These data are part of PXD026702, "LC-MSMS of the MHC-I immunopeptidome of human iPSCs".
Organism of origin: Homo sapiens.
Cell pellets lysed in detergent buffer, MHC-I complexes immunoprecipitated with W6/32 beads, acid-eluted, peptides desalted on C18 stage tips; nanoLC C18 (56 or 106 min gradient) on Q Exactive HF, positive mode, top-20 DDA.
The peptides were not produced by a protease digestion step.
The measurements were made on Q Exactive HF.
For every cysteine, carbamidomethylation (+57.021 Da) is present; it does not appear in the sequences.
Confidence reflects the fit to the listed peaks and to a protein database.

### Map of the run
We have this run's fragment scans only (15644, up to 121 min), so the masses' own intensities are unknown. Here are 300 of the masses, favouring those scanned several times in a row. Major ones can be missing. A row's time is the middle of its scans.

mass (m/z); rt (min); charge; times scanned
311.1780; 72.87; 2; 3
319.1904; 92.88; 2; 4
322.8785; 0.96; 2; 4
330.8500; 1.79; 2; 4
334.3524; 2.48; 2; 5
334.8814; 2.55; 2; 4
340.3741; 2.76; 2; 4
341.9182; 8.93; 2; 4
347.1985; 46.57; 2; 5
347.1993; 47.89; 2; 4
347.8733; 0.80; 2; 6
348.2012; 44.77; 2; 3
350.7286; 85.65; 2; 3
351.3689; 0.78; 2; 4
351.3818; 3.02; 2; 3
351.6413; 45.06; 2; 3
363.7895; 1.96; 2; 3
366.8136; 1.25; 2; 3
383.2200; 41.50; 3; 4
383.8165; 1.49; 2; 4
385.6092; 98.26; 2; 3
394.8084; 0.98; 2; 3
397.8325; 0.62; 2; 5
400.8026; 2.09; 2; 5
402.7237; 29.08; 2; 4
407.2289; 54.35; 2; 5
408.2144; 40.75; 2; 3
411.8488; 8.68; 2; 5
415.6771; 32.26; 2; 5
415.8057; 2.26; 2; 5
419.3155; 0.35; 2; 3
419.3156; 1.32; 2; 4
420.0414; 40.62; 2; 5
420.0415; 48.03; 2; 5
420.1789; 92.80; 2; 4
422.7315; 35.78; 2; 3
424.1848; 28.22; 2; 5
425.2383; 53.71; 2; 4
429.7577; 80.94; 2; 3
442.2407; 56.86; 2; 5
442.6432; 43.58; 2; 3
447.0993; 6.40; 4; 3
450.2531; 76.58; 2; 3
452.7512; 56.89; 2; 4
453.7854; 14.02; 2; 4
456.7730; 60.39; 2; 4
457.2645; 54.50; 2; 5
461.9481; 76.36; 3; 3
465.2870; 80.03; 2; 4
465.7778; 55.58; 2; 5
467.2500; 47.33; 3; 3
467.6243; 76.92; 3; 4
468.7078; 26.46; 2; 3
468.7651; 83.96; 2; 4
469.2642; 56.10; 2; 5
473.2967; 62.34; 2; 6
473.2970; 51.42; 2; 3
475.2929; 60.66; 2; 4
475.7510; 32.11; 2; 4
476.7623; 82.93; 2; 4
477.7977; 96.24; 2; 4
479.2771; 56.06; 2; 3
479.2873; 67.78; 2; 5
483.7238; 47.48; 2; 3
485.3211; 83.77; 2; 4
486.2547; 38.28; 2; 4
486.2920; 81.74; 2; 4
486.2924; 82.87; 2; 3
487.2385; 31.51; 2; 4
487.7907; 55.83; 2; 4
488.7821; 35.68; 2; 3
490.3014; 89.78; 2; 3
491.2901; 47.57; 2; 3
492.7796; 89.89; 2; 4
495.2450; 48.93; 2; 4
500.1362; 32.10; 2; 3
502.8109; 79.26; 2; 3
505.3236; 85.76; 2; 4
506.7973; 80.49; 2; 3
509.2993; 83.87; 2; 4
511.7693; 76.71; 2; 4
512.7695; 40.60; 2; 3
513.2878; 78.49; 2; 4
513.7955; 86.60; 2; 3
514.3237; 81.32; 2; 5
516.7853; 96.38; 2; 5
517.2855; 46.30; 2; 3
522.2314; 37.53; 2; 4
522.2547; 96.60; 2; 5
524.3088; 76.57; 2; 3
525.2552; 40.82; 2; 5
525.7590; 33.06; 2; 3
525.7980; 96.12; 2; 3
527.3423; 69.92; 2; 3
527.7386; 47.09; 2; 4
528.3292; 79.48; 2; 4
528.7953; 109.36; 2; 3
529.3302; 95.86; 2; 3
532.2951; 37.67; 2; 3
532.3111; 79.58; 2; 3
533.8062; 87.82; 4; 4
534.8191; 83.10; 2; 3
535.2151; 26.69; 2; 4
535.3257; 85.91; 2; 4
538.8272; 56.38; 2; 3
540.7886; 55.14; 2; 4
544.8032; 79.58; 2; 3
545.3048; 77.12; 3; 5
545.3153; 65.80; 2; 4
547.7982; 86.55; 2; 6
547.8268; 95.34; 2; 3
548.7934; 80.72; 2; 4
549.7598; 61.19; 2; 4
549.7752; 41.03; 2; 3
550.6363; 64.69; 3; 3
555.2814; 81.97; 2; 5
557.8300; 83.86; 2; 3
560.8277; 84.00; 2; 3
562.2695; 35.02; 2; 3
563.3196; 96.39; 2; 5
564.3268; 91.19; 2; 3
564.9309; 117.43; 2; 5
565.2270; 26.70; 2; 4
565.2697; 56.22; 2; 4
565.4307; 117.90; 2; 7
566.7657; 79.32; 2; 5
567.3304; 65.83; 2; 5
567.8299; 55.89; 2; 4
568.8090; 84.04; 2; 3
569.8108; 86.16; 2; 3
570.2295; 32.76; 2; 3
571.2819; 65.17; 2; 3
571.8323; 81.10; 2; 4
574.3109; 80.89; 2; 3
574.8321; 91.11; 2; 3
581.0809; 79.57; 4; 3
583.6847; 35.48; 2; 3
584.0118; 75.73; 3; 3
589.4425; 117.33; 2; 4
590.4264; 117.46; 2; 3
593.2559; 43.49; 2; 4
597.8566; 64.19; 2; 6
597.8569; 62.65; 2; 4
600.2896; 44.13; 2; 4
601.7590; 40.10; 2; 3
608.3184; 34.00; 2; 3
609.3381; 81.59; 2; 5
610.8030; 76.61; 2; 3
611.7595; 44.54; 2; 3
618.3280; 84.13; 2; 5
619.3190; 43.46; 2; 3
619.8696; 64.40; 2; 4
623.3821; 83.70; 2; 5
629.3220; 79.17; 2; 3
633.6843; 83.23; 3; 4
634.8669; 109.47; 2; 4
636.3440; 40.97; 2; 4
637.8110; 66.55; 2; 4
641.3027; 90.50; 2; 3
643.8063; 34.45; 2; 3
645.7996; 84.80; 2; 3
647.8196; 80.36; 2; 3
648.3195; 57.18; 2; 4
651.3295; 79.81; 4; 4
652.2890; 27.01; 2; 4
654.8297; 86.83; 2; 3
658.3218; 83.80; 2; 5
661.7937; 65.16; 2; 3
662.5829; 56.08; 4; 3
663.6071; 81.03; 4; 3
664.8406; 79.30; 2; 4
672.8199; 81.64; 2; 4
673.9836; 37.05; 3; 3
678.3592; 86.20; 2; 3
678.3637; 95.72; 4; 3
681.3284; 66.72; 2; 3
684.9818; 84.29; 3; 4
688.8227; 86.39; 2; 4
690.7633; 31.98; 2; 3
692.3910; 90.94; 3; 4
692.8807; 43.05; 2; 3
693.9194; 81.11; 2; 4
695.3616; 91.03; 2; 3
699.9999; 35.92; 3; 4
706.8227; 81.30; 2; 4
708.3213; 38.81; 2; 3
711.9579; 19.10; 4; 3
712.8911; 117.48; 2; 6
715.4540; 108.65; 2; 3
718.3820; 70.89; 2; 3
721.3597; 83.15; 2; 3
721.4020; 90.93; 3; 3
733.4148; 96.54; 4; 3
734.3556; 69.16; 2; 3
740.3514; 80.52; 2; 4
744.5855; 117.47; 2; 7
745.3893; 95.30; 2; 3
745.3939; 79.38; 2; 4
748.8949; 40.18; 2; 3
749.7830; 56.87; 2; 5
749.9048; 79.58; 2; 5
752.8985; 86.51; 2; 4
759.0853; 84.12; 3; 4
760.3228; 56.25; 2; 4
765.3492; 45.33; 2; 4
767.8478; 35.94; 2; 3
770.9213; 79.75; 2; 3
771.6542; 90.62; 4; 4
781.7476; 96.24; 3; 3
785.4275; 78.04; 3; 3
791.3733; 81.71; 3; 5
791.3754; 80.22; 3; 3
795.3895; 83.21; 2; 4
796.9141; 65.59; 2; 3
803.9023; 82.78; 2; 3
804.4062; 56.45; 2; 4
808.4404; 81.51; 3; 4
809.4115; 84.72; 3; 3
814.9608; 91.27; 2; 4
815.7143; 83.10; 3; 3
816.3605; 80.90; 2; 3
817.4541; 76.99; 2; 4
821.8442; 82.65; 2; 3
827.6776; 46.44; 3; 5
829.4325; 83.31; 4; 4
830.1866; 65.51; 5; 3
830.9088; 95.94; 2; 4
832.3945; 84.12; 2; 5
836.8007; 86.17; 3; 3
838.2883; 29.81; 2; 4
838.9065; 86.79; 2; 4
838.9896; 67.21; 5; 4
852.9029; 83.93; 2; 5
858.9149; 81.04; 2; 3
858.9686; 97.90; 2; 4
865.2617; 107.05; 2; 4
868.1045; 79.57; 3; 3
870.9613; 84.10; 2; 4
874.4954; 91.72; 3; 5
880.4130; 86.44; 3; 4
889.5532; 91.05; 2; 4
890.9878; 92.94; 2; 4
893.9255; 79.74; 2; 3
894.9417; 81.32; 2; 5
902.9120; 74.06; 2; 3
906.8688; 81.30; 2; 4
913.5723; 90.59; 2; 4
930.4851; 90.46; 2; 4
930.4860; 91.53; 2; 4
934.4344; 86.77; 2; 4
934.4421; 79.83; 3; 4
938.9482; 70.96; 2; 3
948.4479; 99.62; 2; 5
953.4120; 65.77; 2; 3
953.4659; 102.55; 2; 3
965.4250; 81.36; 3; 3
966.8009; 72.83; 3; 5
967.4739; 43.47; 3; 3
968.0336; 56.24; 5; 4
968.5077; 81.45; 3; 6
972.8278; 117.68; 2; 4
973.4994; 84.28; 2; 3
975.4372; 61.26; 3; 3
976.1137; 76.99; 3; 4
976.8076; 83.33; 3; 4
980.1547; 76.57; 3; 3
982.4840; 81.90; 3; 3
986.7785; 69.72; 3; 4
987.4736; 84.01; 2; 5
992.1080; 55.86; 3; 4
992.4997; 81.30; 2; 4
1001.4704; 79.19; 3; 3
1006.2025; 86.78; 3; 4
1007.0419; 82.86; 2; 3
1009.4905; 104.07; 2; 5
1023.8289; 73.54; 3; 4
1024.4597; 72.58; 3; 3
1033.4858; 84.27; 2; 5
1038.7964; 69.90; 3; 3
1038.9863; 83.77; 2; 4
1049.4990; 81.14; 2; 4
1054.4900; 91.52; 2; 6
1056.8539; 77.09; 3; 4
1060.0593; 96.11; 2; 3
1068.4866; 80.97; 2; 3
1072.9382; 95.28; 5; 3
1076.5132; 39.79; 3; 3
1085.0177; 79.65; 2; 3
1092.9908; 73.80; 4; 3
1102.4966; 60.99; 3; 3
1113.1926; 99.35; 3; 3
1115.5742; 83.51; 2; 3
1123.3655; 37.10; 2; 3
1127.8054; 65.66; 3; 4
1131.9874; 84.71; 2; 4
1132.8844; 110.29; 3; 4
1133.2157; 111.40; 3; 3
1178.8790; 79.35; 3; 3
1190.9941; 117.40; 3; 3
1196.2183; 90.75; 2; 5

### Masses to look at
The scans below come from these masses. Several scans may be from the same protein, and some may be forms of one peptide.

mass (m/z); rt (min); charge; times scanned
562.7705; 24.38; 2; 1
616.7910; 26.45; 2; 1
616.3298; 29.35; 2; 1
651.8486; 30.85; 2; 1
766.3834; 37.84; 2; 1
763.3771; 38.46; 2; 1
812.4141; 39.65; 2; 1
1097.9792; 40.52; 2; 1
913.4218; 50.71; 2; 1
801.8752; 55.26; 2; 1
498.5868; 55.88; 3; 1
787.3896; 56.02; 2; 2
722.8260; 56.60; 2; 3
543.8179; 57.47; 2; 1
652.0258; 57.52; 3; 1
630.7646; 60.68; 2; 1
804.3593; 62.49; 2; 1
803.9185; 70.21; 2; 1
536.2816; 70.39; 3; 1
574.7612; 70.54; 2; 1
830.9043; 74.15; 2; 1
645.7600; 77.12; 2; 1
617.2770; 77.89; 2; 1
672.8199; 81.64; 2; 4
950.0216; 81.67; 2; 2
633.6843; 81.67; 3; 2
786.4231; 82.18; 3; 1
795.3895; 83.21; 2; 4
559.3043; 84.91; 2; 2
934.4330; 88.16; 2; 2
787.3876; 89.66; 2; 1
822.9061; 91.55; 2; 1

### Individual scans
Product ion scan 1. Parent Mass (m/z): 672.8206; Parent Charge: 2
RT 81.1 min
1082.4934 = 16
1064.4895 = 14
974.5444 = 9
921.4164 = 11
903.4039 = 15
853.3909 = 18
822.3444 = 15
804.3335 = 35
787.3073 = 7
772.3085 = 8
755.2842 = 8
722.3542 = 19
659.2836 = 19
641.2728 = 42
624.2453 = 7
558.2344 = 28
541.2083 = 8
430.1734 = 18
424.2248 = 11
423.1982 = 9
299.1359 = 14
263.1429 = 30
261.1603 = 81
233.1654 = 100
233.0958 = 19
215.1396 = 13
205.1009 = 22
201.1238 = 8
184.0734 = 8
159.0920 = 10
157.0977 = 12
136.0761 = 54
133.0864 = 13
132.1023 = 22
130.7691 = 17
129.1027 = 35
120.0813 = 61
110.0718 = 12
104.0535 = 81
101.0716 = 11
Ion assignments: {"132.1023": "y1 +L", "263.1429": "y2 +M", "921.4164": "y8", "261.1603": "b2 +FI", "424.2248": "b3 +Y", "722.3542": "b6 +PSN", "853.3909": "b7 +M", "1082.4934": "b9 +QT", "903.4039": "y8-H2O", "1064.4895": "b9-H2O", "233.1654": "a2", "205.1009": "int. TM-CO", "233.0958": "int. TM", "299.1359": "int. PSN", "430.1734": "int. PSNM", "558.2344": "int. PSNMQ", "659.2836": "int. PSNMQT", "101.0716": "imm. Q", "104.0535": "imm. M", "120.0813": "imm. F", "136.0761": "imm. Y"}
Match: FIYPSNMQTML [99%]

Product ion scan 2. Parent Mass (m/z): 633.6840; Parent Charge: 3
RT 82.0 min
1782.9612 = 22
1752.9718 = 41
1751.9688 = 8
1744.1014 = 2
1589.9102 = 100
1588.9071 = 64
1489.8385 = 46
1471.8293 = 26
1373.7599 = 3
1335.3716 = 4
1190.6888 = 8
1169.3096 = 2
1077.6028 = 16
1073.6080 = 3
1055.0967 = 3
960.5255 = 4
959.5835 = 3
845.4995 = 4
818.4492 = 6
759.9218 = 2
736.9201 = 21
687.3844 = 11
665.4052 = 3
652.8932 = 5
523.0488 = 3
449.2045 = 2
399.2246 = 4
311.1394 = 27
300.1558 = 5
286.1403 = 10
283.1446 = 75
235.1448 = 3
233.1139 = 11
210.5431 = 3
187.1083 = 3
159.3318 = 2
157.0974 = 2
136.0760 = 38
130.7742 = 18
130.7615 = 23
Ion assignments: {"233.1139": "y2 +DV", "1077.6028": "y10", "1190.6888": "y11 +I", "1489.8385": "y14 +GEI", "1588.9071": "y15 +V", "1751.9688": "y16 +Y", "311.1394": "b2 +FY", "1471.8293": "y14-H2O", "283.1446": "a2", "157.0974": "int. VG", "286.1403": "int. VGE", "300.1558": "int. GEI", "399.2246": "int. VGEI", "449.2045": "int. YVGE", "136.0760": "imm. Y", "1589.9102": "y15 iso1"}
Match: FYVGEIIGKRGIIGYDV [90%]

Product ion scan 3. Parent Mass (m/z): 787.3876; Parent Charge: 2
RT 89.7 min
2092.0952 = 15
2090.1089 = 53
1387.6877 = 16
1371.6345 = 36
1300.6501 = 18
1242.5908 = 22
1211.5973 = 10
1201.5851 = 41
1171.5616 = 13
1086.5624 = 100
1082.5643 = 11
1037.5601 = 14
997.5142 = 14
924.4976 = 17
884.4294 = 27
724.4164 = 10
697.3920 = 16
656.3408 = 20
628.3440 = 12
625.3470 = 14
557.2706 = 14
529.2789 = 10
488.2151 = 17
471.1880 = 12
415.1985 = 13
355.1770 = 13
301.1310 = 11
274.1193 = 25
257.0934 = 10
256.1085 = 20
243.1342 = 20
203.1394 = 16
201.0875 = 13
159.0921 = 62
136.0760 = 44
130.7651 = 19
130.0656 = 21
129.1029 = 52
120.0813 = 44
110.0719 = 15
Ion assignments: {"203.1394": "y2 +LA", "1086.5624": "y10", "1201.5851": "y11 +D", "1300.6501": "y12 +V", "1387.6877": "y13 +S", "274.1193": "b2 +WS", "488.2151": "b4 +VD", "1171.5616": "b10", "1242.5908": "b11 +A", "1371.6345": "b12 +E", "256.1085": "b2-H2O", "355.1770": "b3-H2O", "201.0875": "int. AE", "243.1342": "int. EL", "159.0921": "imm. W"}
Match: WSVDPLDRAMAELA [99%]

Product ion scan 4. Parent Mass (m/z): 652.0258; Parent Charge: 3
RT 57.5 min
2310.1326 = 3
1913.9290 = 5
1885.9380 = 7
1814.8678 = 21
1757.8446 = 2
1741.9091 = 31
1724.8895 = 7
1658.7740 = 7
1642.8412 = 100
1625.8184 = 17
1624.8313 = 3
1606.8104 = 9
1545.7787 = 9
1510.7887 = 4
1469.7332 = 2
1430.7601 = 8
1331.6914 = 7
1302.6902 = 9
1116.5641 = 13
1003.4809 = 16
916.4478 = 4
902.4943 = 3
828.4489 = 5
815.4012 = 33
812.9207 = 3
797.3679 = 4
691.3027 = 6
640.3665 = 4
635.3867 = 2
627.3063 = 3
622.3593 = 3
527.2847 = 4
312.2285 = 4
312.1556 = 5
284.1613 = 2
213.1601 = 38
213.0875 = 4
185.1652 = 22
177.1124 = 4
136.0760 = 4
Ion assignments: {"815.4012": "y8", "916.4478": "y9 +T", "1003.4809": "y10 +S", "1116.5641": "y11 +L", "1331.6914": "y13 +SK", "1430.7601": "y14 +V", "1545.7787": "y15 +D", "1642.8412": "y16 +P", "1741.9091": "y17 +V", "213.1601": "b2 +IV", "312.2285": "b3 +V", "1624.8313": "y16-H2O", "1625.8184": "y16-NH3", "812.9207": "y16-H2O++", "1724.8895": "y17-NH3", "902.4943": "b18-H2O++", "185.1652": "a2", "213.0875": "int. PD", "312.1556": "int. VPD", "527.2847": "int. PDVSK", "640.3665": "int. PDVSKL"}
Match: IVVPDVSKLSTPGARAETN [99%]

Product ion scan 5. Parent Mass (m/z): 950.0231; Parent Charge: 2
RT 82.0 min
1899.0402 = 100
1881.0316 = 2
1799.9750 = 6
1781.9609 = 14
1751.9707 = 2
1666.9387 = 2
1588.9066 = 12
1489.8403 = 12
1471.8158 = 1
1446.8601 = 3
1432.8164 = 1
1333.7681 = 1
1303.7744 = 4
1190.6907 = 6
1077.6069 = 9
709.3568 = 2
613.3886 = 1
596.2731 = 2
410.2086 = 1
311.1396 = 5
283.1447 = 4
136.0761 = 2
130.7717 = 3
The same neutral mass as scan 2, in a different charge state and at about the same time. Recurring here: that scan's b2, y10, y11, y14, y15 and y16.
Ion assignments: {"1077.6069": "y10", "1190.6907": "y11 +I", "1303.7744": "y12 +I", "1432.8164": "y13 +E", "1489.8403": "y14 +G", "1588.9066": "y15 +V", "1751.9707": "y16 +Y", "311.1396": "b2 +FY", "410.2086": "b3 +V", "596.2731": "b5 +GE", "709.3568": "b6 +I", "1333.7681": "b12", "1446.8601": "b13 +I", "1666.9387": "b15 +GY", "1781.9609": "b16 +D", "283.1447": "a2", "1899.0402": "precursor", "136.0761": "imm. Y"}
Match: FYVGEIIGKRGIIGYDV [99%]

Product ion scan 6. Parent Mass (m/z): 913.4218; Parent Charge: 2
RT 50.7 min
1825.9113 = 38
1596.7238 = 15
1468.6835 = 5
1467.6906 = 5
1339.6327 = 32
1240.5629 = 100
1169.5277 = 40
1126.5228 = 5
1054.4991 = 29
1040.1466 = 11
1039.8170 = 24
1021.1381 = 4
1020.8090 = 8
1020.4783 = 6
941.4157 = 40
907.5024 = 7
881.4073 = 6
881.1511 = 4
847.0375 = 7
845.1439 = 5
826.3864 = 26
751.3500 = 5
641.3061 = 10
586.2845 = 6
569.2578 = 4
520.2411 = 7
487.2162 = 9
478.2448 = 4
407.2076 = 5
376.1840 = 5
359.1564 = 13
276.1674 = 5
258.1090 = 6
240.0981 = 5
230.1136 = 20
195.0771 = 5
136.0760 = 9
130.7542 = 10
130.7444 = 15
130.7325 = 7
Ion assignments: {"276.1674": "y2 +TR", "407.2076": "y3 +M", "478.2448": "y4 +A", "641.3061": "y5 +Y", "826.3864": "y7 +GQ", "941.4157": "y8 +D", "1054.4991": "y9 +I", "1169.5277": "y10 +D", "1240.5629": "y11 +A", "1339.6327": "y12 +V", "1467.6906": "y13 +Q", "1596.7238": "y14 +E", "230.1136": "b2 +TQ", "359.1564": "b3 +E", "487.2162": "b4 +Q", "586.2845": "b5 +V", "751.3500": "y6-H2O", "569.2578": "b5-NH3", "240.0981": "int. QE-H2O", "258.1090": "int. QE", "136.0760": "imm. Y", "1468.6835": "y13 iso1"}
Match: TQEQVADIDGQYAMTR [99%]

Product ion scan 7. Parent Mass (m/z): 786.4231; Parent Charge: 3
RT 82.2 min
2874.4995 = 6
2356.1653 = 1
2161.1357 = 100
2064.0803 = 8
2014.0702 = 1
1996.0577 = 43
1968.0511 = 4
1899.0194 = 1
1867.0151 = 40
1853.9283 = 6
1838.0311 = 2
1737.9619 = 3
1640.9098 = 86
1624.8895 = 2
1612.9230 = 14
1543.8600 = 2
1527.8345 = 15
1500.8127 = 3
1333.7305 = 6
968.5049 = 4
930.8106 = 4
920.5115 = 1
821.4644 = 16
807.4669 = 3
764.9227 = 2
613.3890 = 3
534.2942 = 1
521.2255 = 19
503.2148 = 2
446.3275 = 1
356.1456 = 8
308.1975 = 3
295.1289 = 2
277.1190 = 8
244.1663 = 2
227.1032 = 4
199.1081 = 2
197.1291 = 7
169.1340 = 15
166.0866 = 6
Ion assignments: {"166.0866": "y1 +F", "295.1289": "y2 +E", "521.2255": "y4 +PE", "2064.0803": "y18", "2161.1357": "y19 +P", "197.1291": "b2 +PV", "277.1190": "y2-H2O", "503.2148": "y4-H2O", "169.1340": "a2", "308.1975": "int. PPL", "356.1456": "int. PEE", "534.2942": "int. PPLPE"}
Match: PVPPLPEYGGKVRYGLIPEEF [90%]

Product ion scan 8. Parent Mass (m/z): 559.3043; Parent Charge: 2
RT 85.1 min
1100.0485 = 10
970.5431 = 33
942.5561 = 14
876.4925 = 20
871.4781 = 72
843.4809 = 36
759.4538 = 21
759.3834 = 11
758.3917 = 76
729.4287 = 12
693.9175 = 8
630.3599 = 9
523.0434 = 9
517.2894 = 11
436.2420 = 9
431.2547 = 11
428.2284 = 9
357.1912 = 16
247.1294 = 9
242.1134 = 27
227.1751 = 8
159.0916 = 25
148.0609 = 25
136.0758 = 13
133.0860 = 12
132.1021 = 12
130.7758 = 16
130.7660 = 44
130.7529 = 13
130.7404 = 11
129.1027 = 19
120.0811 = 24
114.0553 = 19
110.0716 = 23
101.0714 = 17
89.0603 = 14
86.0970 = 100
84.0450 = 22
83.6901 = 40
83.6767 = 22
Ion assignments: {"148.0609": "y1 +E", "247.1294": "y2 +V", "630.3599": "y5 +RNL", "729.4287": "y6 +V", "876.4925": "y7 +F", "114.0553": "b1 +(ac)-A", "242.1134": "b2 +Q", "758.3917": "b6", "871.4781": "b7 +L", "436.2420": "b7++", "970.5431": "b8 +V", "843.4809": "a7", "942.5561": "a8", "517.2894": "int. FVRN", "84.0450": "imm. E-H2O", "86.0970": "imm. L/I", "101.0714": "imm. Q", "120.0811": "imm. F"}
Match: (ac)-AQFVRNLVE [99%]

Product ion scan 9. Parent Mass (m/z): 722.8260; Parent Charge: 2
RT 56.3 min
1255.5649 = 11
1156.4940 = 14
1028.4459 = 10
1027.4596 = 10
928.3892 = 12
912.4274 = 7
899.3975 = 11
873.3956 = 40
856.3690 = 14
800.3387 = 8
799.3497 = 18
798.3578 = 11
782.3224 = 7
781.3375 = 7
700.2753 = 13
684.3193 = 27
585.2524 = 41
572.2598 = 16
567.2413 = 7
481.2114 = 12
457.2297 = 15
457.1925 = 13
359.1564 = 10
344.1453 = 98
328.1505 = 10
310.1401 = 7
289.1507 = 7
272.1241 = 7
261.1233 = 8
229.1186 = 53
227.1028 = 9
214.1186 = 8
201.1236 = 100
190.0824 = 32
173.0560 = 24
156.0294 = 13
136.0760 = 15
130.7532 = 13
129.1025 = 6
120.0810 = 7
Ion assignments: {"190.0824": "y2 +NG", "289.1507": "y3 +V", "873.3956": "y8", "229.1186": "b2 +DI", "344.1453": "b3 +D", "457.2297": "b4 +L", "572.2598": "b5 +D", "798.3578": "b7 +PE", "899.3975": "b8 +T", "1028.4459": "b9 +E", "1156.4940": "b10 +Q", "1255.5649": "b11 +V", "173.0560": "y2-NH3", "272.1241": "y3-NH3", "856.3690": "y8-NH3", "201.1236": "a2", "214.1186": "int. VN", "227.1028": "int. PE", "310.1401": "int. PET-H2O", "328.1505": "int. PET", "359.1564": "int. TEQ", "457.1925": "int. PETE", "585.2524": "int. PETEQ", "684.3193": "int. PETEQV"}
Match: DIDLDPETEQVNG [99%]

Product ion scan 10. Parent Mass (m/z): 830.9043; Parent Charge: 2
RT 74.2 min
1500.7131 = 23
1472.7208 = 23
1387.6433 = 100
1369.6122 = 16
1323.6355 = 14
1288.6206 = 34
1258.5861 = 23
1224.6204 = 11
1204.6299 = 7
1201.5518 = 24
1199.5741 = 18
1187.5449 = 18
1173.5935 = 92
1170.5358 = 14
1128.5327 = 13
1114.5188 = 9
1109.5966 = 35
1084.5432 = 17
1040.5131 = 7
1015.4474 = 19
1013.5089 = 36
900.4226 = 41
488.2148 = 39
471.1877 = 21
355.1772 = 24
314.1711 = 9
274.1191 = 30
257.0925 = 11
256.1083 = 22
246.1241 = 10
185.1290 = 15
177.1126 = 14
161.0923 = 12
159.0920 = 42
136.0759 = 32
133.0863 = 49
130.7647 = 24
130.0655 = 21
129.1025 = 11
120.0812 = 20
Relative to scan 3, the neutral mass is about 87.03 Da heavier. Recurring here: scan 3's b2 and b4. Moved by the same mass: scan 3's b10 to 1258.5861 (b11 here), y10 to 1173.5935 (y11 here), y11 to 1288.6206 (y12 here).
Ion assignments: {"161.0923": "y2 +AA", "1173.5935": "y11", "1288.6206": "y12 +D", "274.1191": "b2 +WS", "488.2148": "b4 +VD", "1040.5131": "b9", "1187.5449": "b10 +M(ox)", "1258.5861": "b11 +A", "1387.6433": "b12 +E", "1500.7131": "b13 +L", "1109.5966": "y11-CH4SO", "1224.6204": "y12-CH4SO", "256.1083": "b2-H2O", "355.1772": "b3-H2O", "1170.5358": "b10-NH3", "1323.6355": "b12-CH4SO", "1369.6122": "b12-H2O", "246.1241": "a2", "1472.7208": "a13", "185.1290": "int. LA", "314.1711": "int. AEL", "159.0920": "imm. W"}
Match: WSVDPLDRAM(ox)AELAA [99%]

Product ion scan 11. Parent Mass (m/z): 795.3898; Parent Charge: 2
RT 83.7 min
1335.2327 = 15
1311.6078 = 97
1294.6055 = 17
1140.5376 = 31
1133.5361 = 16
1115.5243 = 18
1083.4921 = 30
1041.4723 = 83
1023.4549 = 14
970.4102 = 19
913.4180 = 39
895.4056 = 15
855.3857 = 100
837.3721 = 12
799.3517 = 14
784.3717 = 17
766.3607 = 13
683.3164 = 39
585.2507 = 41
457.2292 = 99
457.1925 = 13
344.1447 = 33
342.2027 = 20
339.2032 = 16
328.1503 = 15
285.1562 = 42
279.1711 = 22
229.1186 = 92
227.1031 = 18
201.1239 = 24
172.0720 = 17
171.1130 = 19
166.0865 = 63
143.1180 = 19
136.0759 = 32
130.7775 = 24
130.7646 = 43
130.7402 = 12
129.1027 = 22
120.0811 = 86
Ion assignments: {"166.0865": "y1 +F", "279.1711": "y2 +L", "229.1186": "b2 +ID", "342.2027": "b3 +L", "457.2292": "b4 +D", "784.3717": "b7 +PET", "913.4180": "b8 +E", "1041.4723": "b9 +Q", "1140.5376": "b10 +V", "1311.6078": "b12 +NG", "766.3607": "b7-H2O", "895.4056": "b8-H2O", "1023.4549": "b9-H2O", "201.1239": "a2", "143.1180": "int. GL-CO", "171.1130": "int. GL", "172.0720": "int. NG", "227.1031": "int. PE", "285.1562": "int. NGL", "328.1503": "int. PET", "344.1447": "int. DLD", "457.1925": "int. PETE", "585.2507": "int. PETEQ", "120.0811": "imm. F"}
Match: IDLDPETEQVNGLF [99%]

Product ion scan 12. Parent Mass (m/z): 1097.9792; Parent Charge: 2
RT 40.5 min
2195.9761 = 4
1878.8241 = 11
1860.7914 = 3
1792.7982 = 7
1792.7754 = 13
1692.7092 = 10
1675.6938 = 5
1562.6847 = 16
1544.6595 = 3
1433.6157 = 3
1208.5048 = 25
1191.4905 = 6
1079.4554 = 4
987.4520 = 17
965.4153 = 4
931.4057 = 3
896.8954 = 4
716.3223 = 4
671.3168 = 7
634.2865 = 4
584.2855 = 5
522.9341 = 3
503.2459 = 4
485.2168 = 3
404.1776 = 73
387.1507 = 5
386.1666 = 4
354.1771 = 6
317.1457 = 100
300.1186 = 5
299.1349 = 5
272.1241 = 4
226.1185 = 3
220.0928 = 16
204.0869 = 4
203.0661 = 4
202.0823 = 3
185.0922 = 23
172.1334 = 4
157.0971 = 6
Ion assignments: {"220.0928": "y2 +SN", "317.1457": "y3 +P", "404.1776": "y4 +S", "503.2459": "y5 +V", "634.2865": "y6 +M", "987.4520": "y9 +PQQ", "965.4153": "b9", "1079.4554": "b10 +N", "1208.5048": "b11 +E", "1433.6157": "b13 +PQ", "1692.7092": "b15 +QM", "1878.8241": "b17 +VS", "202.0823": "y2-H2O", "203.0661": "y2-NH3", "299.1349": "y3-H2O", "300.1186": "y3-NH3", "386.1666": "y4-H2O", "387.1507": "y4-NH3", "1544.6595": "b14-NH3", "1675.6938": "b15-NH3", "1860.7914": "b17-H2O", "931.4057": "b17-NH3++", "157.0971": "int. SP-CO", "185.0922": "int. SP", "226.1185": "int. PQ", "272.1241": "int. SPS", "354.1771": "int. PQQ", "485.2168": "int. PQQM", "584.2855": "int. PQQMV", "671.3168": "int. PQQMVS"}
Match: FSEEGTGKENEPQQMVSPSN [90%]

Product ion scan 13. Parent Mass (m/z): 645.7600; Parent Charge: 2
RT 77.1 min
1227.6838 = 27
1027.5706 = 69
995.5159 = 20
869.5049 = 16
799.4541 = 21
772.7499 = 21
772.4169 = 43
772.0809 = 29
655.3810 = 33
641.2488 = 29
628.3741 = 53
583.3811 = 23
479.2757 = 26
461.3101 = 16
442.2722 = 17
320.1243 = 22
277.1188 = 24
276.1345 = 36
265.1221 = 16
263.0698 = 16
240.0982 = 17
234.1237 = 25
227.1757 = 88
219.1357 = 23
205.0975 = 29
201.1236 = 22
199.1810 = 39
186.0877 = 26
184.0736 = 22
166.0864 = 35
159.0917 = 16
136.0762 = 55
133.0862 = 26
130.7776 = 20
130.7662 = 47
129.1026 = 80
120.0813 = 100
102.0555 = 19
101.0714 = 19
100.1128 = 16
Ion assignments: no ion series assigned
Match: no confident match

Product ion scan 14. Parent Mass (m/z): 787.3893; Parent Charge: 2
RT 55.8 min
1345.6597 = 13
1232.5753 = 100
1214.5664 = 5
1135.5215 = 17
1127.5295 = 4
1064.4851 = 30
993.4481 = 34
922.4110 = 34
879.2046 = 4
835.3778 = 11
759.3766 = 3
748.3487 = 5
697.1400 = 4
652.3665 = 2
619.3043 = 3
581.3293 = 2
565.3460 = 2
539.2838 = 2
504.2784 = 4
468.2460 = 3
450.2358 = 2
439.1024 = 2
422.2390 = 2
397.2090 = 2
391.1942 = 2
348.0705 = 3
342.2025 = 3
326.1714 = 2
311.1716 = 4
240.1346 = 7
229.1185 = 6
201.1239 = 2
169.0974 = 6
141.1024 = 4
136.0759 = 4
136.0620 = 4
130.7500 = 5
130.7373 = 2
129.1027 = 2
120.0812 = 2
Ion assignments: {"391.1942": "y3 +ERS", "504.2784": "y4 +I", "619.3043": "y5 +D", "748.3487": "y6 +E", "835.3778": "y7 +S", "922.4110": "y8 +S", "993.4481": "y9 +A", "1064.4851": "y10 +A", "1135.5215": "y11 +A", "1232.5753": "y12 +P", "1345.6597": "y13 +L", "229.1185": "b2 +LD", "342.2025": "b3 +L", "581.3293": "b6 +PAA", "652.3665": "b7 +A", "1214.5664": "y12-H2O", "201.1239": "a2", "141.1024": "int. PA-CO", "169.0974": "int. PA", "240.1346": "int. PAA", "311.1716": "int. PAAA", "326.1714": "int. DLP", "397.2090": "int. DLPA"}
Match: LDLPAAASSEDIERS [99%]

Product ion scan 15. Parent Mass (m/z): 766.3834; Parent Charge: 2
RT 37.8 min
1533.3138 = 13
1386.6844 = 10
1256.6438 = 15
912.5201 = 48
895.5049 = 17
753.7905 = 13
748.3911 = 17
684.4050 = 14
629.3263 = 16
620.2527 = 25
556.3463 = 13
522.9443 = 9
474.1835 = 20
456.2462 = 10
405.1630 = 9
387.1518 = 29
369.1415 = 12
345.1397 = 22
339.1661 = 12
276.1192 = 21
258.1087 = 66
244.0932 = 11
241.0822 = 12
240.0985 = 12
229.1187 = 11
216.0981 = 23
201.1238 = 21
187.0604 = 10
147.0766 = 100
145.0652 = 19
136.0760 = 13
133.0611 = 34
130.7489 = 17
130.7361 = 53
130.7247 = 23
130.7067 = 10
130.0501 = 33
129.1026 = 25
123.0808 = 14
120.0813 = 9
Ion assignments: {"147.0766": "y1 +Q", "276.1192": "y2 +E", "405.1630": "y3 +E", "620.2527": "y5 +SQ", "229.1187": "b2 +EV", "629.3263": "b6", "912.5201": "b9 +LGI", "1256.6438": "b12 +SQE", "130.0501": "y1-NH3", "258.1087": "y2-H2O", "387.1518": "y3-H2O", "339.1661": "b3-H2O", "201.1238": "a2", "216.0981": "int. SQ", "345.1397": "int. SQE", "474.1835": "int. SQEE"}
Match: EVQKGSLGISQEEQ [90%]

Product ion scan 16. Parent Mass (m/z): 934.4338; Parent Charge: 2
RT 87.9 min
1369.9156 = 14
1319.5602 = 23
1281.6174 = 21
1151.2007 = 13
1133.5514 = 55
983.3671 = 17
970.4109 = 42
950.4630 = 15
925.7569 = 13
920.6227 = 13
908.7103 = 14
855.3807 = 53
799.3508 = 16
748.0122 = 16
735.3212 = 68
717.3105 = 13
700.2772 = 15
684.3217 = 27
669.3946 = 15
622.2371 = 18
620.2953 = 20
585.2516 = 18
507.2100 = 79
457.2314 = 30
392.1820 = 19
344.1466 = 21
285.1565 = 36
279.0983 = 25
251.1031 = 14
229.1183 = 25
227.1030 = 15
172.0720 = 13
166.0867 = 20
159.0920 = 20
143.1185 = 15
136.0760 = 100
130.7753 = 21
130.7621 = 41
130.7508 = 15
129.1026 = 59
Relative to scan 11, the neutral mass is about 278.09 Da heavier. The peaks in common include scan 11's y1. Shifted by that mass: that scan's b2 to 507.2100 (b4 here), b3 to 620.2953 (b5 here), b4 to 735.3212 (b6 here), b9 to 1319.5602 (b11 here).
Ion assignments: {"166.0867": "y1 +F", "1133.5514": "y10", "279.0983": "b2 +YD", "392.1820": "b3 +I", "507.2100": "b4 +D", "620.2953": "b5 +L", "735.3212": "b6 +D", "1319.5602": "b11", "717.3105": "b6-H2O", "251.1031": "a2", "172.0720": "int. NG", "227.1030": "int. PE", "229.1183": "int. DI", "285.1565": "int. NGL", "344.1466": "int. DID", "457.2314": "int. DIDL", "585.2516": "int. PETEQ", "684.3217": "int. PETEQV", "136.0760": "imm. Y"}
Match: YDIDLDPETEQVNGLF [90%]

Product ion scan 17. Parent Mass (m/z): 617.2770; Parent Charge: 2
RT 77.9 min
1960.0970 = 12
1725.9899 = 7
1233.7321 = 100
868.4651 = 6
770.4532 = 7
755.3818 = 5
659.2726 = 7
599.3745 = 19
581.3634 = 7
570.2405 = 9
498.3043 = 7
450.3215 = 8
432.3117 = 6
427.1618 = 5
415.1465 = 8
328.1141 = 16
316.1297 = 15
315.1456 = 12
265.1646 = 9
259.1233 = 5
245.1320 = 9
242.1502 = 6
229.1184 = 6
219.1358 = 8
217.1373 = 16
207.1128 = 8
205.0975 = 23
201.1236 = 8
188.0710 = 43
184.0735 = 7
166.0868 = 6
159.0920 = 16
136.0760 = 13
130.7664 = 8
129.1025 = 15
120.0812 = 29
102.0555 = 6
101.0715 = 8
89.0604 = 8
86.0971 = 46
Ion assignments: {"205.0975": "y1 +W", "245.1320": "b2 +ML", "659.2726": "b6", "315.1456": "y2-H2O", "316.1297": "y2-NH3", "217.1373": "a2", "328.1141": "int. PDD", "415.1465": "int. SPDD", "570.2405": "int. PDDIE", "86.0971": "imm. L/I", "101.0715": "imm. Q", "102.0555": "imm. E", "159.0920": "imm. W"}
Match: MLSPDDIEQW [90%]

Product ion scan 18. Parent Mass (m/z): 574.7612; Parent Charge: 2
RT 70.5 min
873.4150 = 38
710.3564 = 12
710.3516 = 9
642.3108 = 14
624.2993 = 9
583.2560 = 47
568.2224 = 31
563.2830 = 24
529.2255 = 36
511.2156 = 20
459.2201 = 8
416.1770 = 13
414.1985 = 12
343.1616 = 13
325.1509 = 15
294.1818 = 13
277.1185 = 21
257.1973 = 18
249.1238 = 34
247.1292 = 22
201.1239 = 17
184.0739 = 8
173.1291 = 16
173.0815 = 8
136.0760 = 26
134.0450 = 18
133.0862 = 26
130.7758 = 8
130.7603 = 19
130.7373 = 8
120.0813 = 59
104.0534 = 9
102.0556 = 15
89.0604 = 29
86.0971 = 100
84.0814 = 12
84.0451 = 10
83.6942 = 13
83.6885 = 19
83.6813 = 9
Ion assignments: {"134.0450": "y1 +D", "247.1292": "y2 +L", "343.1616": "b3 +(ac)-ATQ", "414.1985": "b4 +A", "529.2255": "b5 +D", "642.3108": "b6 +L", "325.1509": "b3-H2O", "511.2156": "b5-H2O", "624.2993": "b6-H2O", "416.1770": "int. TQAD", "84.0451": "imm. E-H2O", "86.0971": "imm. L/I", "102.0556": "imm. E", "104.0534": "imm. M"}
Match: (ac)-ATQADLMELD [99%]

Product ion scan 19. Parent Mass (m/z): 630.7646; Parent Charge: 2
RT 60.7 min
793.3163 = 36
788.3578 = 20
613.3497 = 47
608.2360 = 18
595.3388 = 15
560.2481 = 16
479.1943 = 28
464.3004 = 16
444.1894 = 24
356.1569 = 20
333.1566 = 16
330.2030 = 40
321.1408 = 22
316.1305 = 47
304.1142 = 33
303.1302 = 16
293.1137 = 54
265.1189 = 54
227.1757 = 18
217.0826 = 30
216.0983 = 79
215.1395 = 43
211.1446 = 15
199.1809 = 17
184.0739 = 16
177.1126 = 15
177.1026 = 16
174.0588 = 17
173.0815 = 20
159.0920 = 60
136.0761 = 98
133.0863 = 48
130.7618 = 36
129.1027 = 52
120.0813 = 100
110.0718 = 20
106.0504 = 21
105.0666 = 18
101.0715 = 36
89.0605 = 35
Ion assignments: {"106.0504": "y1 +S", "321.1408": "y3 +SQ", "293.1137": "b2 +YE", "479.1943": "b3 +W", "608.2360": "b4 +E", "793.3163": "b6 +QG", "216.0983": "y2-H2O", "217.0826": "y2-NH3", "303.1302": "y3-H2O", "304.1142": "y3-NH3", "265.1189": "a2", "316.1305": "int. EW", "333.1566": "int. QGF", "444.1894": "int. WEQ", "101.0715": "imm. Q", "120.0813": "imm. F", "136.0761": "imm. Y", "159.0920": "imm. W"}
Match: YEWEQGFSQS [95%]

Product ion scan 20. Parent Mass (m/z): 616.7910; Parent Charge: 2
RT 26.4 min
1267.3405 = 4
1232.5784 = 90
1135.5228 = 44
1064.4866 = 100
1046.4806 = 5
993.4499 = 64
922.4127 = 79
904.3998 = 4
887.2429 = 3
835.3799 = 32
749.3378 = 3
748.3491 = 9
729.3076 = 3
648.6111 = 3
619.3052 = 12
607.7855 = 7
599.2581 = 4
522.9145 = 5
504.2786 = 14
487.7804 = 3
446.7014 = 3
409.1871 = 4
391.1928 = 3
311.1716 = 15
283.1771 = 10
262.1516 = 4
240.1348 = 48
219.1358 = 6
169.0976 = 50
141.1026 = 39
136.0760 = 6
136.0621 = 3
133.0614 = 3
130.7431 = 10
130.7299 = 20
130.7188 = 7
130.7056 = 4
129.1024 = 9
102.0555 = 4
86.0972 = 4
Compared with scan 14, the neutral mass is about 341.20 Da lighter. Recurring here: that scan's y4, y5, y6, y7, y8, y9, y10 and y11. Moved by the same mass: scan 14's b6 to 240.1348 (b3 here), b7 to 311.1716 (b4 here).
Ion assignments: {"262.1516": "y2 +RS", "391.1928": "y3 +E", "504.2786": "y4 +I", "619.3052": "y5 +D", "748.3491": "y6 +E", "835.3799": "y7 +S", "922.4127": "y8 +S", "993.4499": "y9 +A", "1064.4866": "y10 +A", "1135.5228": "y11 +A", "169.0976": "b2 +PA", "240.1348": "b3 +A", "311.1716": "b4 +A", "729.3076": "b8", "409.1871": "y7-H2O++", "904.3998": "y8-H2O", "1046.4806": "y10-H2O", "141.1026": "a2", "283.1771": "a4", "607.7855": "precursor-H2O++", "1232.5784": "precursor", "86.0972": "imm. L/I", "102.0555": "imm. E"}
Match: PAAASSEDIERS [99%]

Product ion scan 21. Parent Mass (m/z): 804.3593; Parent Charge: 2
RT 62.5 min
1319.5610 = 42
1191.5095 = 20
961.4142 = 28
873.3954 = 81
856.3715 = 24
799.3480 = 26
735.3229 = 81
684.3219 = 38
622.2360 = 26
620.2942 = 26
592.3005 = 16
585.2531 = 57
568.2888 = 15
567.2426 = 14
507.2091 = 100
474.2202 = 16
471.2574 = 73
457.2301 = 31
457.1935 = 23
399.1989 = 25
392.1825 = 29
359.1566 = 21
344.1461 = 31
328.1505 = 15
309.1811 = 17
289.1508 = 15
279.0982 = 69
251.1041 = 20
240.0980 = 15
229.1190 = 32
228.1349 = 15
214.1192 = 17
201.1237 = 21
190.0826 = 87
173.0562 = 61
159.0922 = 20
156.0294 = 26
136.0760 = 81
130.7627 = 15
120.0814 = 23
Compared with scan 9, the neutral mass is about 163.07 Da heavier. The peaks in common include scan 9's y2, y3 and y8. Moved by the same mass: that scan's b2 to 392.1825 (b3 here), b3 to 507.2091 (b4 here), b4 to 620.2942 (b5 here), b5 to 735.3229 (b6 here), b7 to 961.4142 (b8 here).
Ion assignments: {"190.0826": "y2 +NG", "289.1508": "y3 +V", "873.3954": "y8", "279.0982": "b2 +YD", "392.1825": "b3 +I", "507.2091": "b4 +D", "620.2942": "b5 +L", "735.3229": "b6 +D", "961.4142": "b8 +PE", "1191.5095": "b10 +TE", "1319.5610": "b11 +Q", "173.0562": "y2-NH3", "399.1989": "y4-H2O", "856.3715": "y8-NH3", "251.1041": "a2", "592.3005": "a5", "201.1237": "int. DI-CO", "214.1192": "int. VN", "228.1349": "int. QV", "229.1190": "int. DI", "328.1505": "int. PET", "344.1461": "int. DID", "359.1566": "int. TEQ", "457.1935": "int. PETE", "457.2301": "int. DIDL", "585.2531": "int. PETEQ", "684.3219": "int. PETEQV", "136.0760": "imm. Y"}
Match: YDIDLDPETEQVNG [99%]

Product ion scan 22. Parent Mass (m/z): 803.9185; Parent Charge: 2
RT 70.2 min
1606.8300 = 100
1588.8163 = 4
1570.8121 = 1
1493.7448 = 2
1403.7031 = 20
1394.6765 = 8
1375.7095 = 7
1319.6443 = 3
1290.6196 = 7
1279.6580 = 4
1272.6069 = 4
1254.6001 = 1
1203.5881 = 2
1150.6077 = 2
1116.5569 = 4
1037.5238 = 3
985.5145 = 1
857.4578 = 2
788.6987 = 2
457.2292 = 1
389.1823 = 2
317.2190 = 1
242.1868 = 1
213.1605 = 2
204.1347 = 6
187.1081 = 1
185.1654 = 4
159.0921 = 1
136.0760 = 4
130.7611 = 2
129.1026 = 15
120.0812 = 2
Ion assignments: {"204.1347": "y2 +KG", "317.2190": "y3 +L", "1037.5238": "y10", "1150.6077": "y11 +I", "1279.6580": "y12 +E", "1394.6765": "y13 +D", "1493.7448": "y14 +V", "213.1605": "b2 +LV", "457.2292": "b4 +DE", "857.4578": "b7 +IMR", "985.5145": "b9 +AG", "1116.5569": "b10 +M", "1203.5881": "b11 +S", "1290.6196": "b12 +S", "1403.7031": "b13 +L", "187.1081": "y2-NH3", "1272.6069": "b12-H2O", "185.1654": "a2", "1375.7095": "a13", "1606.8300": "precursor"}
Match: LVDEIMRAGMSSLKG [99%]

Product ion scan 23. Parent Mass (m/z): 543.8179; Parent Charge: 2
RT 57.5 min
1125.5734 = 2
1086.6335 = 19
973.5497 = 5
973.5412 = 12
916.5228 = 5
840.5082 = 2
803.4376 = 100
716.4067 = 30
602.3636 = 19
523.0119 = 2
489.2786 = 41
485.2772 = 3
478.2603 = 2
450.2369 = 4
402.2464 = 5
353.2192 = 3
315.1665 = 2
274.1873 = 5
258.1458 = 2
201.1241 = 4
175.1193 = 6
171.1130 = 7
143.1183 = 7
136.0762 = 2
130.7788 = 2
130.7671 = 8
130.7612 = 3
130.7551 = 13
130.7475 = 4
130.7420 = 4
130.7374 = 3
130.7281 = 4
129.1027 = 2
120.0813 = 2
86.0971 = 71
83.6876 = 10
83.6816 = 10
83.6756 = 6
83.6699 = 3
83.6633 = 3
Ion assignments: {"175.1193": "y1 +R", "274.1873": "y2 +V", "402.2464": "y3 +Q", "489.2786": "y4 +S", "602.3636": "y5 +L", "716.4067": "y6 +N", "803.4376": "y7 +S", "916.5228": "y8 +I", "973.5412": "y9 +G", "171.1130": "b2 +LG", "485.2772": "b5 +ISN", "353.2192": "b4-H2O", "143.1183": "a2", "1086.6335": "precursor", "201.1241": "int. IS", "258.1458": "int. GIS", "315.1665": "int. ISN", "86.0971": "imm. L/I"}
Match: LGISNLSQVR [99%]

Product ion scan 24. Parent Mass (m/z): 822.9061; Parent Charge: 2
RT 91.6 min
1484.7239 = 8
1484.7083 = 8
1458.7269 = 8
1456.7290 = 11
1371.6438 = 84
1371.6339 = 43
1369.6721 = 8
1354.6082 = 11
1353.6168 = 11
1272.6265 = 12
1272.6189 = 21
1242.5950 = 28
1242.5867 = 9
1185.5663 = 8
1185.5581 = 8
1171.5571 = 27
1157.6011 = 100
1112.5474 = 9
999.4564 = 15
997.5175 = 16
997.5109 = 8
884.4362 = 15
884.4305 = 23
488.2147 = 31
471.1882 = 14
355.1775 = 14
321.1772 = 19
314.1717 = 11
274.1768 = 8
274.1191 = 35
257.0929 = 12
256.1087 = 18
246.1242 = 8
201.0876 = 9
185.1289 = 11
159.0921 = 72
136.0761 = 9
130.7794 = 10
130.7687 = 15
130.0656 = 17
Against scan 10, the neutral mass is about 16.00 Da lighter. The peaks in common include scan 10's b2 and b4. Moved by the same mass: scan 10's b10 to 1171.5571, b11 to 1242.5950, b12 to 1371.6339, b13 to 1484.7239, y11 to 1157.6011.
Ion assignments: {"274.1768": "y3 +LAA", "1157.6011": "y11", "1272.6265": "y12 +D", "1458.7269": "y14 +SV", "274.1191": "b2 +WS", "488.2147": "b4 +VD", "1171.5571": "b10", "1242.5950": "b11 +A", "1371.6339": "b12 +E", "1484.7239": "b13 +L", "256.1087": "b2-H2O", "355.1775": "b3-H2O", "1353.6168": "b12-H2O", "1354.6082": "b12-NH3", "246.1242": "a2", "1456.7290": "a13", "185.1289": "int. LA", "201.0876": "int. AE", "314.1717": "int. AEL", "159.0921": "imm. W"}
Match: WSVDPLDRAMAELAA [99%]

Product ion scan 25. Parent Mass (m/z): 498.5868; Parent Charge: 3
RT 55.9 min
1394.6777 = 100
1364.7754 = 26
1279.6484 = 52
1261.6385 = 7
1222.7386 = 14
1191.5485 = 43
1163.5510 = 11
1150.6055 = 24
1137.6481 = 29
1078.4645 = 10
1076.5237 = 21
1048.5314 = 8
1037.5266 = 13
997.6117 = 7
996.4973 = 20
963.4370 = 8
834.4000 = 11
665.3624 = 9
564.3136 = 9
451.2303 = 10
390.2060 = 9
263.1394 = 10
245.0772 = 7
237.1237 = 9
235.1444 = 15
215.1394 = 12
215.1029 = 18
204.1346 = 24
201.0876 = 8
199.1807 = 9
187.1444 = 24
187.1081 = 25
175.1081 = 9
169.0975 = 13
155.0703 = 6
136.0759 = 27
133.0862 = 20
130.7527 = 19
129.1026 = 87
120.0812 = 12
Against scan 22, this peptide measures about 113.08 Da lighter. Shared peaks include scan 22's y2, y10, y11, y12 and y13.
Ion assignments: {"204.1346": "y2 +KG", "1037.5266": "y10", "1150.6055": "y11 +I", "1279.6484": "y12 +E", "1394.6777": "y13 +D", "215.1029": "b2 +VD", "1261.6385": "y12-H2O", "187.1081": "a2"}
Match: VDEIMRAGMSSLKG [90%]

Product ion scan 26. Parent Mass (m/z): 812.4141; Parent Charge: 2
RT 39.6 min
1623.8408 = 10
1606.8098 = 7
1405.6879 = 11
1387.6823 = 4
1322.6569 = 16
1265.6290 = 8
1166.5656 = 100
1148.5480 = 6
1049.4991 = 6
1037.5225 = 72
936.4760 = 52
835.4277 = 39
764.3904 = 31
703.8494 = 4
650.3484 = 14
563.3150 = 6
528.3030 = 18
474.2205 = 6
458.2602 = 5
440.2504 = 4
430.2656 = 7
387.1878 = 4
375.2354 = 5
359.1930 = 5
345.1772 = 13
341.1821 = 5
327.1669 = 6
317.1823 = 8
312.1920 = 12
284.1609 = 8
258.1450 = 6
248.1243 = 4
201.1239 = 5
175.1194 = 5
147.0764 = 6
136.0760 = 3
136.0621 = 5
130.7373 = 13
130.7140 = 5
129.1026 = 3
Ion assignments: {"175.1194": "y1 +R", "375.2354": "y3 +SL", "563.3150": "y5 +ST", "650.3484": "y6 +S", "764.3904": "y7 +N", "835.4277": "y8 +A", "936.4760": "y9 +T", "1037.5225": "y10 +T", "1166.5656": "y11 +E", "1265.6290": "y12 +V", "1322.6569": "y13 +G", "201.1239": "b2 +IS", "359.1930": "b4 +TG", "458.2602": "b5 +V", "1148.5480": "b12", "1405.6879": "y14-H2O", "703.8494": "y14-NH3++", "284.1609": "b3-H2O", "341.1821": "b4-H2O", "440.2504": "b5-H2O", "430.2656": "a5", "258.1450": "int. TGV", "345.1772": "int. STGV", "387.1878": "int. TGVE"}
Match: ISTGVETTANSSTSLR [99%]

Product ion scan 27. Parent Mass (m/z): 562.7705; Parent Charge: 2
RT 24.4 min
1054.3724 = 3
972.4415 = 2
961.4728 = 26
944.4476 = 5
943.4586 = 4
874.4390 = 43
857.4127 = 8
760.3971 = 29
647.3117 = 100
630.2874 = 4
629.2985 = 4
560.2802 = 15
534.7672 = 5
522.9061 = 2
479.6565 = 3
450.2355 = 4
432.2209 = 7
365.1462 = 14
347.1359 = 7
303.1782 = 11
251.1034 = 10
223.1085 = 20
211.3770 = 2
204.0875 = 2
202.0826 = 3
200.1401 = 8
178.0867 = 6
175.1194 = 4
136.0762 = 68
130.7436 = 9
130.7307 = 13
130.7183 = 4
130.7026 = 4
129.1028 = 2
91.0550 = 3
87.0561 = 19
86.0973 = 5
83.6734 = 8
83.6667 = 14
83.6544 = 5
Ion assignments: {"175.1194": "y1 +R", "303.1782": "y2 +Q", "432.2209": "y3 +E", "560.2802": "y4 +Q", "647.3117": "y5 +S", "760.3971": "y6 +L", "874.4390": "y7 +N", "961.4728": "y8 +S", "251.1034": "b2 +YS", "365.1462": "b3 +N", "629.2985": "y5-H2O", "630.2874": "y5-NH3", "857.4127": "y7-NH3", "943.4586": "y8-H2O", "944.4476": "y8-NH3", "347.1359": "b3-H2O", "223.1085": "a2", "202.0826": "int. SN", "86.0973": "imm. L/I", "87.0561": "imm. N", "136.0762": "imm. Y"}
Match: YSNLSQEQR [99%]

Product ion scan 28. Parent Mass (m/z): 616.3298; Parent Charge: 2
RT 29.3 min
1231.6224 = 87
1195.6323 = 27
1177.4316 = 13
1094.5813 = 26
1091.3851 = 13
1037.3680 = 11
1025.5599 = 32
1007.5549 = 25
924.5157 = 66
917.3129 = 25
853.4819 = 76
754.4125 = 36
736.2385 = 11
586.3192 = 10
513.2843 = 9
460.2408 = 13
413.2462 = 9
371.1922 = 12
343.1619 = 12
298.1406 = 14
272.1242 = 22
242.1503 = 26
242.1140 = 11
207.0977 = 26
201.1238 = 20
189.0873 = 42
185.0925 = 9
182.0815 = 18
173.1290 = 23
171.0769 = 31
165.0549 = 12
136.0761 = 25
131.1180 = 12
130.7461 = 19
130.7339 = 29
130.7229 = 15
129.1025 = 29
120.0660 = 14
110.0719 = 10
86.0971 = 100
Ion assignments: {"120.0660": "y1 +T", "207.0977": "y2 +S", "242.1503": "b2 +LQ", "371.1922": "b3 +E", "586.3192": "b5 +KS", "754.4125": "b7 +PA", "853.4819": "b8 +V", "924.5157": "b9 +A", "1025.5599": "b10 +T", "513.2843": "b10++", "189.0873": "y2-H2O", "460.2408": "y5-H2O", "1007.5549": "b10-H2O", "1094.5813": "b11-H2O", "185.0925": "int. SP", "86.0971": "imm. L/I"}
Match: LQEKSPAVATST [99%]

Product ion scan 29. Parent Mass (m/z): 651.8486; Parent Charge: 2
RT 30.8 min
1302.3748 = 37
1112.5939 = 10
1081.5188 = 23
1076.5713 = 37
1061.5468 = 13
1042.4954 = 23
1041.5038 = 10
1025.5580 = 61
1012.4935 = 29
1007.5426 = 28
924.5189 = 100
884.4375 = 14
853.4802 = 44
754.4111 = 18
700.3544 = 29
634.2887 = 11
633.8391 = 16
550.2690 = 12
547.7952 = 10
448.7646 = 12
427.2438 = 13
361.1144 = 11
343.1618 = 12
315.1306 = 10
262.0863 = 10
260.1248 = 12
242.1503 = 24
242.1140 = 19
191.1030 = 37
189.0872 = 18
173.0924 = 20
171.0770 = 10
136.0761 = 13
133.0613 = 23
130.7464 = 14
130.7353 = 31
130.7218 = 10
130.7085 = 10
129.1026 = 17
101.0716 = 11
Relative to scan 28, the neutral mass is about 71.04 Da heavier. Shared peaks include that scan's b2, b7, b8, b9 and b10. Shifted by that mass: scan 28's y1 to 191.1030 (y2 here).
Ion assignments: {"191.1030": "y2 +TA", "1061.5468": "y11", "242.1503": "b2 +LQ", "754.4111": "b7", "853.4802": "b8 +V", "427.2438": "b8++", "924.5189": "b9 +A", "1025.5580": "b10 +T", "1112.5939": "b11 +S", "173.0924": "y2-H2O", "260.1248": "y3-H2O", "547.7952": "b11-H2O++", "171.0770": "int. TS-H2O", "189.0872": "int. TS", "101.0716": "imm. Q"}
Match: LQEKSPAVATSTA [99%]

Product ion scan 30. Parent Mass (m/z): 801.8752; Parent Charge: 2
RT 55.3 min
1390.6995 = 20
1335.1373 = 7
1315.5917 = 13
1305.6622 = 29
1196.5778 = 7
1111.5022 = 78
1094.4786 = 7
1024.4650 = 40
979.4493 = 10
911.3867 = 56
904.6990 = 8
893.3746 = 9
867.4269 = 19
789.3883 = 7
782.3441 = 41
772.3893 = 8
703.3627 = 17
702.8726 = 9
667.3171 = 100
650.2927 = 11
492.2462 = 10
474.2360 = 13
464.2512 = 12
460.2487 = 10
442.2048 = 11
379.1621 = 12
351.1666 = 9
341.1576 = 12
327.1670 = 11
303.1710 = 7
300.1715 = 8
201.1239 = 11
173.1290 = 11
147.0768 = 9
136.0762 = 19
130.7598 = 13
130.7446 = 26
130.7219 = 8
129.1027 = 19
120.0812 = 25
Ion assignments: {"341.1576": "y3 +HAN", "442.2048": "y4 +T", "667.3171": "y6 +PQ", "782.3441": "y7 +D", "911.3867": "y8 +E", "1024.4650": "y9 +L", "1111.5022": "y10 +S", "1315.5917": "y12 +GF", "201.1239": "b2 +LS", "492.2462": "b5 +SGF", "650.2927": "y6-NH3", "893.3746": "y8-H2O", "1094.4786": "y10-NH3", "327.1670": "b4-H2O", "474.2360": "b5-H2O", "173.1290": "a2", "464.2512": "a5", "379.1621": "int. SSGF", "120.0812": "imm. F"}
Match: LSSGFSLEDPQTHAN [99%]

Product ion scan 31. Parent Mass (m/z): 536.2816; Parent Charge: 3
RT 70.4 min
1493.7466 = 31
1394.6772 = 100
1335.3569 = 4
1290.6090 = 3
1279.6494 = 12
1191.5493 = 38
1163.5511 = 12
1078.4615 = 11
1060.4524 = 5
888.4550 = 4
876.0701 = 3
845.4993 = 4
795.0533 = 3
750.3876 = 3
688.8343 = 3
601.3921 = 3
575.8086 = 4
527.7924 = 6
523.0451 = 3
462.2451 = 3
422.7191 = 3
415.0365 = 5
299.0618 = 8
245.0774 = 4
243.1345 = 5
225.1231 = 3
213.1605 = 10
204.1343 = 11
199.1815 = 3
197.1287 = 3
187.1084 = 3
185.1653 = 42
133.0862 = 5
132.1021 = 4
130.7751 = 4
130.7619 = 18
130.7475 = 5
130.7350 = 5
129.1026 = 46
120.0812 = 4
Same neutral mass as scan 22, in a different charge state and at about the same time. Shared peaks include scan 22's b2, b12, y2, y12, y13 and y14.
Ion assignments: {"204.1343": "y2 +KG", "750.3876": "y8", "575.8086": "y11++ +IMR", "1279.6494": "y12 +E", "1394.6772": "y13 +D", "1493.7466": "y14 +V", "213.1605": "b2 +LV", "1290.6090": "b12", "187.1084": "y2-NH3", "688.8343": "y13-H2O++", "185.1653": "a2", "225.1231": "int. EI-H2O", "243.1345": "int. EI", "245.0774": "int. DE"}
Match: LVDEIMRAGMSSLKG [99%]

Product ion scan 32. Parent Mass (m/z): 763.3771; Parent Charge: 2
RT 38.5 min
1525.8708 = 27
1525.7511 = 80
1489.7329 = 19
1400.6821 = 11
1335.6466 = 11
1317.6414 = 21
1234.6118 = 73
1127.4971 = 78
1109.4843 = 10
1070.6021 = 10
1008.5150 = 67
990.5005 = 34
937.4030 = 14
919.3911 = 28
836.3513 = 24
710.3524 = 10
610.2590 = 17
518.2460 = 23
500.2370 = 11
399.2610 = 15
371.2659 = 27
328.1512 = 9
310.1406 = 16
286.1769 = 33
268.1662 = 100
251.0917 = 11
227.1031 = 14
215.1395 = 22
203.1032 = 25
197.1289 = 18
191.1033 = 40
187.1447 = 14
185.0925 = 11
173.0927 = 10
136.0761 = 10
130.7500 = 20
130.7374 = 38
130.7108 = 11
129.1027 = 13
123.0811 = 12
Ion assignments: {"191.1033": "y2 +TA", "518.2460": "y5 +PET", "1127.4971": "y11", "215.1395": "b2 +LT", "286.1769": "b3 +A", "399.2610": "b4 +L", "1008.5150": "b10", "1234.6118": "b12 +PE", "1335.6466": "b13 +T", "173.0927": "y2-H2O", "500.2370": "y5-H2O", "1109.4843": "y11-H2O", "197.1289": "b2-H2O", "268.1662": "b3-H2O", "990.5005": "b10-H2O", "1317.6414": "b13-H2O", "187.1447": "a2", "371.2659": "a4", "1525.7511": "precursor", "185.0925": "int. SP", "203.1032": "int. TT", "227.1031": "int. PE", "310.1406": "int. PET-H2O", "328.1512": "int. PET", "610.2590": "int. PNHSSS"}
Match: LTALPNHSSSPETTA [90%]

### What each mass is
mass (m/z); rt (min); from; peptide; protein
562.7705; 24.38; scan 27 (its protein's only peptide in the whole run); YSNLSQEQR; NODAL (rests on one peptide)
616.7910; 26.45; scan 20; PAAASSEDIERS; GAL
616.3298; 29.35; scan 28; LQEKSPAVATST; UBAP2L
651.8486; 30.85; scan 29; LQEKSPAVATSTA; UBAP2L
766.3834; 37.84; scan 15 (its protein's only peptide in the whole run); EVQKGSLGISQEEQ; SPG21 (rests on one peptide)
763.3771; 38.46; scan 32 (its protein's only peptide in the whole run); LTALPNHSSSPETTA; TRMT13 (rests on one peptide)
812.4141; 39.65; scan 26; ISTGVETTANSSTSLR; RALGAPB
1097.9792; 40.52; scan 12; FSEEGTGKENEPQQMVSPSN; ZNF106
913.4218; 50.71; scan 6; TQEQVADIDGQYAMTR; CTNNB1
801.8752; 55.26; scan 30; LSSGFSLEDPQTHAN; HSP90AA1
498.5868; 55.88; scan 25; VDEIMRAGMSSLKG; CCT6A
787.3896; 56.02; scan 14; LDLPAAASSEDIERS; GAL
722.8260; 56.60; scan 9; DIDLDPETEQVNG; MTHFD1
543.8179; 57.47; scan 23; LGISNLSQVR; SMC2
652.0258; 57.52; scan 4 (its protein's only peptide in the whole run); IVVPDVSKLSTPGARAETN; MCM6 (rests on one peptide)
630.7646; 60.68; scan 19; YEWEQGFSQS; CTNNB1
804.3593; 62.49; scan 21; YDIDLDPETEQVNG; MTHFD1
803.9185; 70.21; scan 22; LVDEIMRAGMSSLKG; CCT6A
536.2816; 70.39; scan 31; LVDEIMRAGMSSLKG; CCT6A
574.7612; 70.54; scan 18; (ac)-ATQADLMELD; CTNNB1
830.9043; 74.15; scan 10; WSVDPLDRAM(ox)AELAA; GSN
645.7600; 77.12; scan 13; unlabelled; -
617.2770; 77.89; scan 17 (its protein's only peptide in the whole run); MLSPDDIEQW; TP53 (rests on one peptide)
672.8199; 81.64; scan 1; FIYPSNMQTML; NUFIP2
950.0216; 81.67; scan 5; FYVGEIIGKRGIIGYDV; ATP5MG
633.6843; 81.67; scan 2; FYVGEIIGKRGIIGYDV; ATP5MG
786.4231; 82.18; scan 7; PVPPLPEYGGKVRYGLIPEEF; ATP5PB
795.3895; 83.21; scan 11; IDLDPETEQVNGLF; MTHFD1
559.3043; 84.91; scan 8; (ac)-AQFVRNLVE; ATP5MG
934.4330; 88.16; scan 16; YDIDLDPETEQVNGLF; MTHFD1
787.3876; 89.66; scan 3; WSVDPLDRAMAELA; GSN
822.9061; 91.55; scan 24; WSVDPLDRAMAELAA; GSN

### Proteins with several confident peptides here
- Scans 2, 5 and 8: 2 peptides of ATP synthase F(0) complex subunit g, mitochondrial (ATP5MG, O75964). These scans cover residues 2-10 and 87-103 of its 103 residues.
- Scans 3, 10 and 24: 2 peptides of Gelsolin (GSN, P06396). These scans cover residues 768-782 of its 782 residues.
- Scans 6, 18 and 19: 3 peptides of Catenin beta-1 (CTNNB1, P35222). These scans cover residues 2-11, 64-73 and 75-90 of its 781 residues.
- Scans 9, 11, 16 and 21: 4 peptides of C-1-tetrahydrofolate synthase, cytoplasmic (MTHFD1, P11586). These scans cover residues 920-935 of its 935 residues.
- Scans 14 and 20: 2 peptides of Galanin peptides (GAL, P22466). These scans cover residues 109-123 of its 123 residues.
- Scans 22, 25 and 31: 2 peptides of T-complex protein 1 subunit zeta (CCT6A, P40227). These scans cover residues 517-531 of its 531 residues.
- Scans 28 and 29: 2 peptides of Ubiquitin-associated protein 2-like (UBAP2L, Q14157). These scans cover residues 435-447 of its 1087 residues.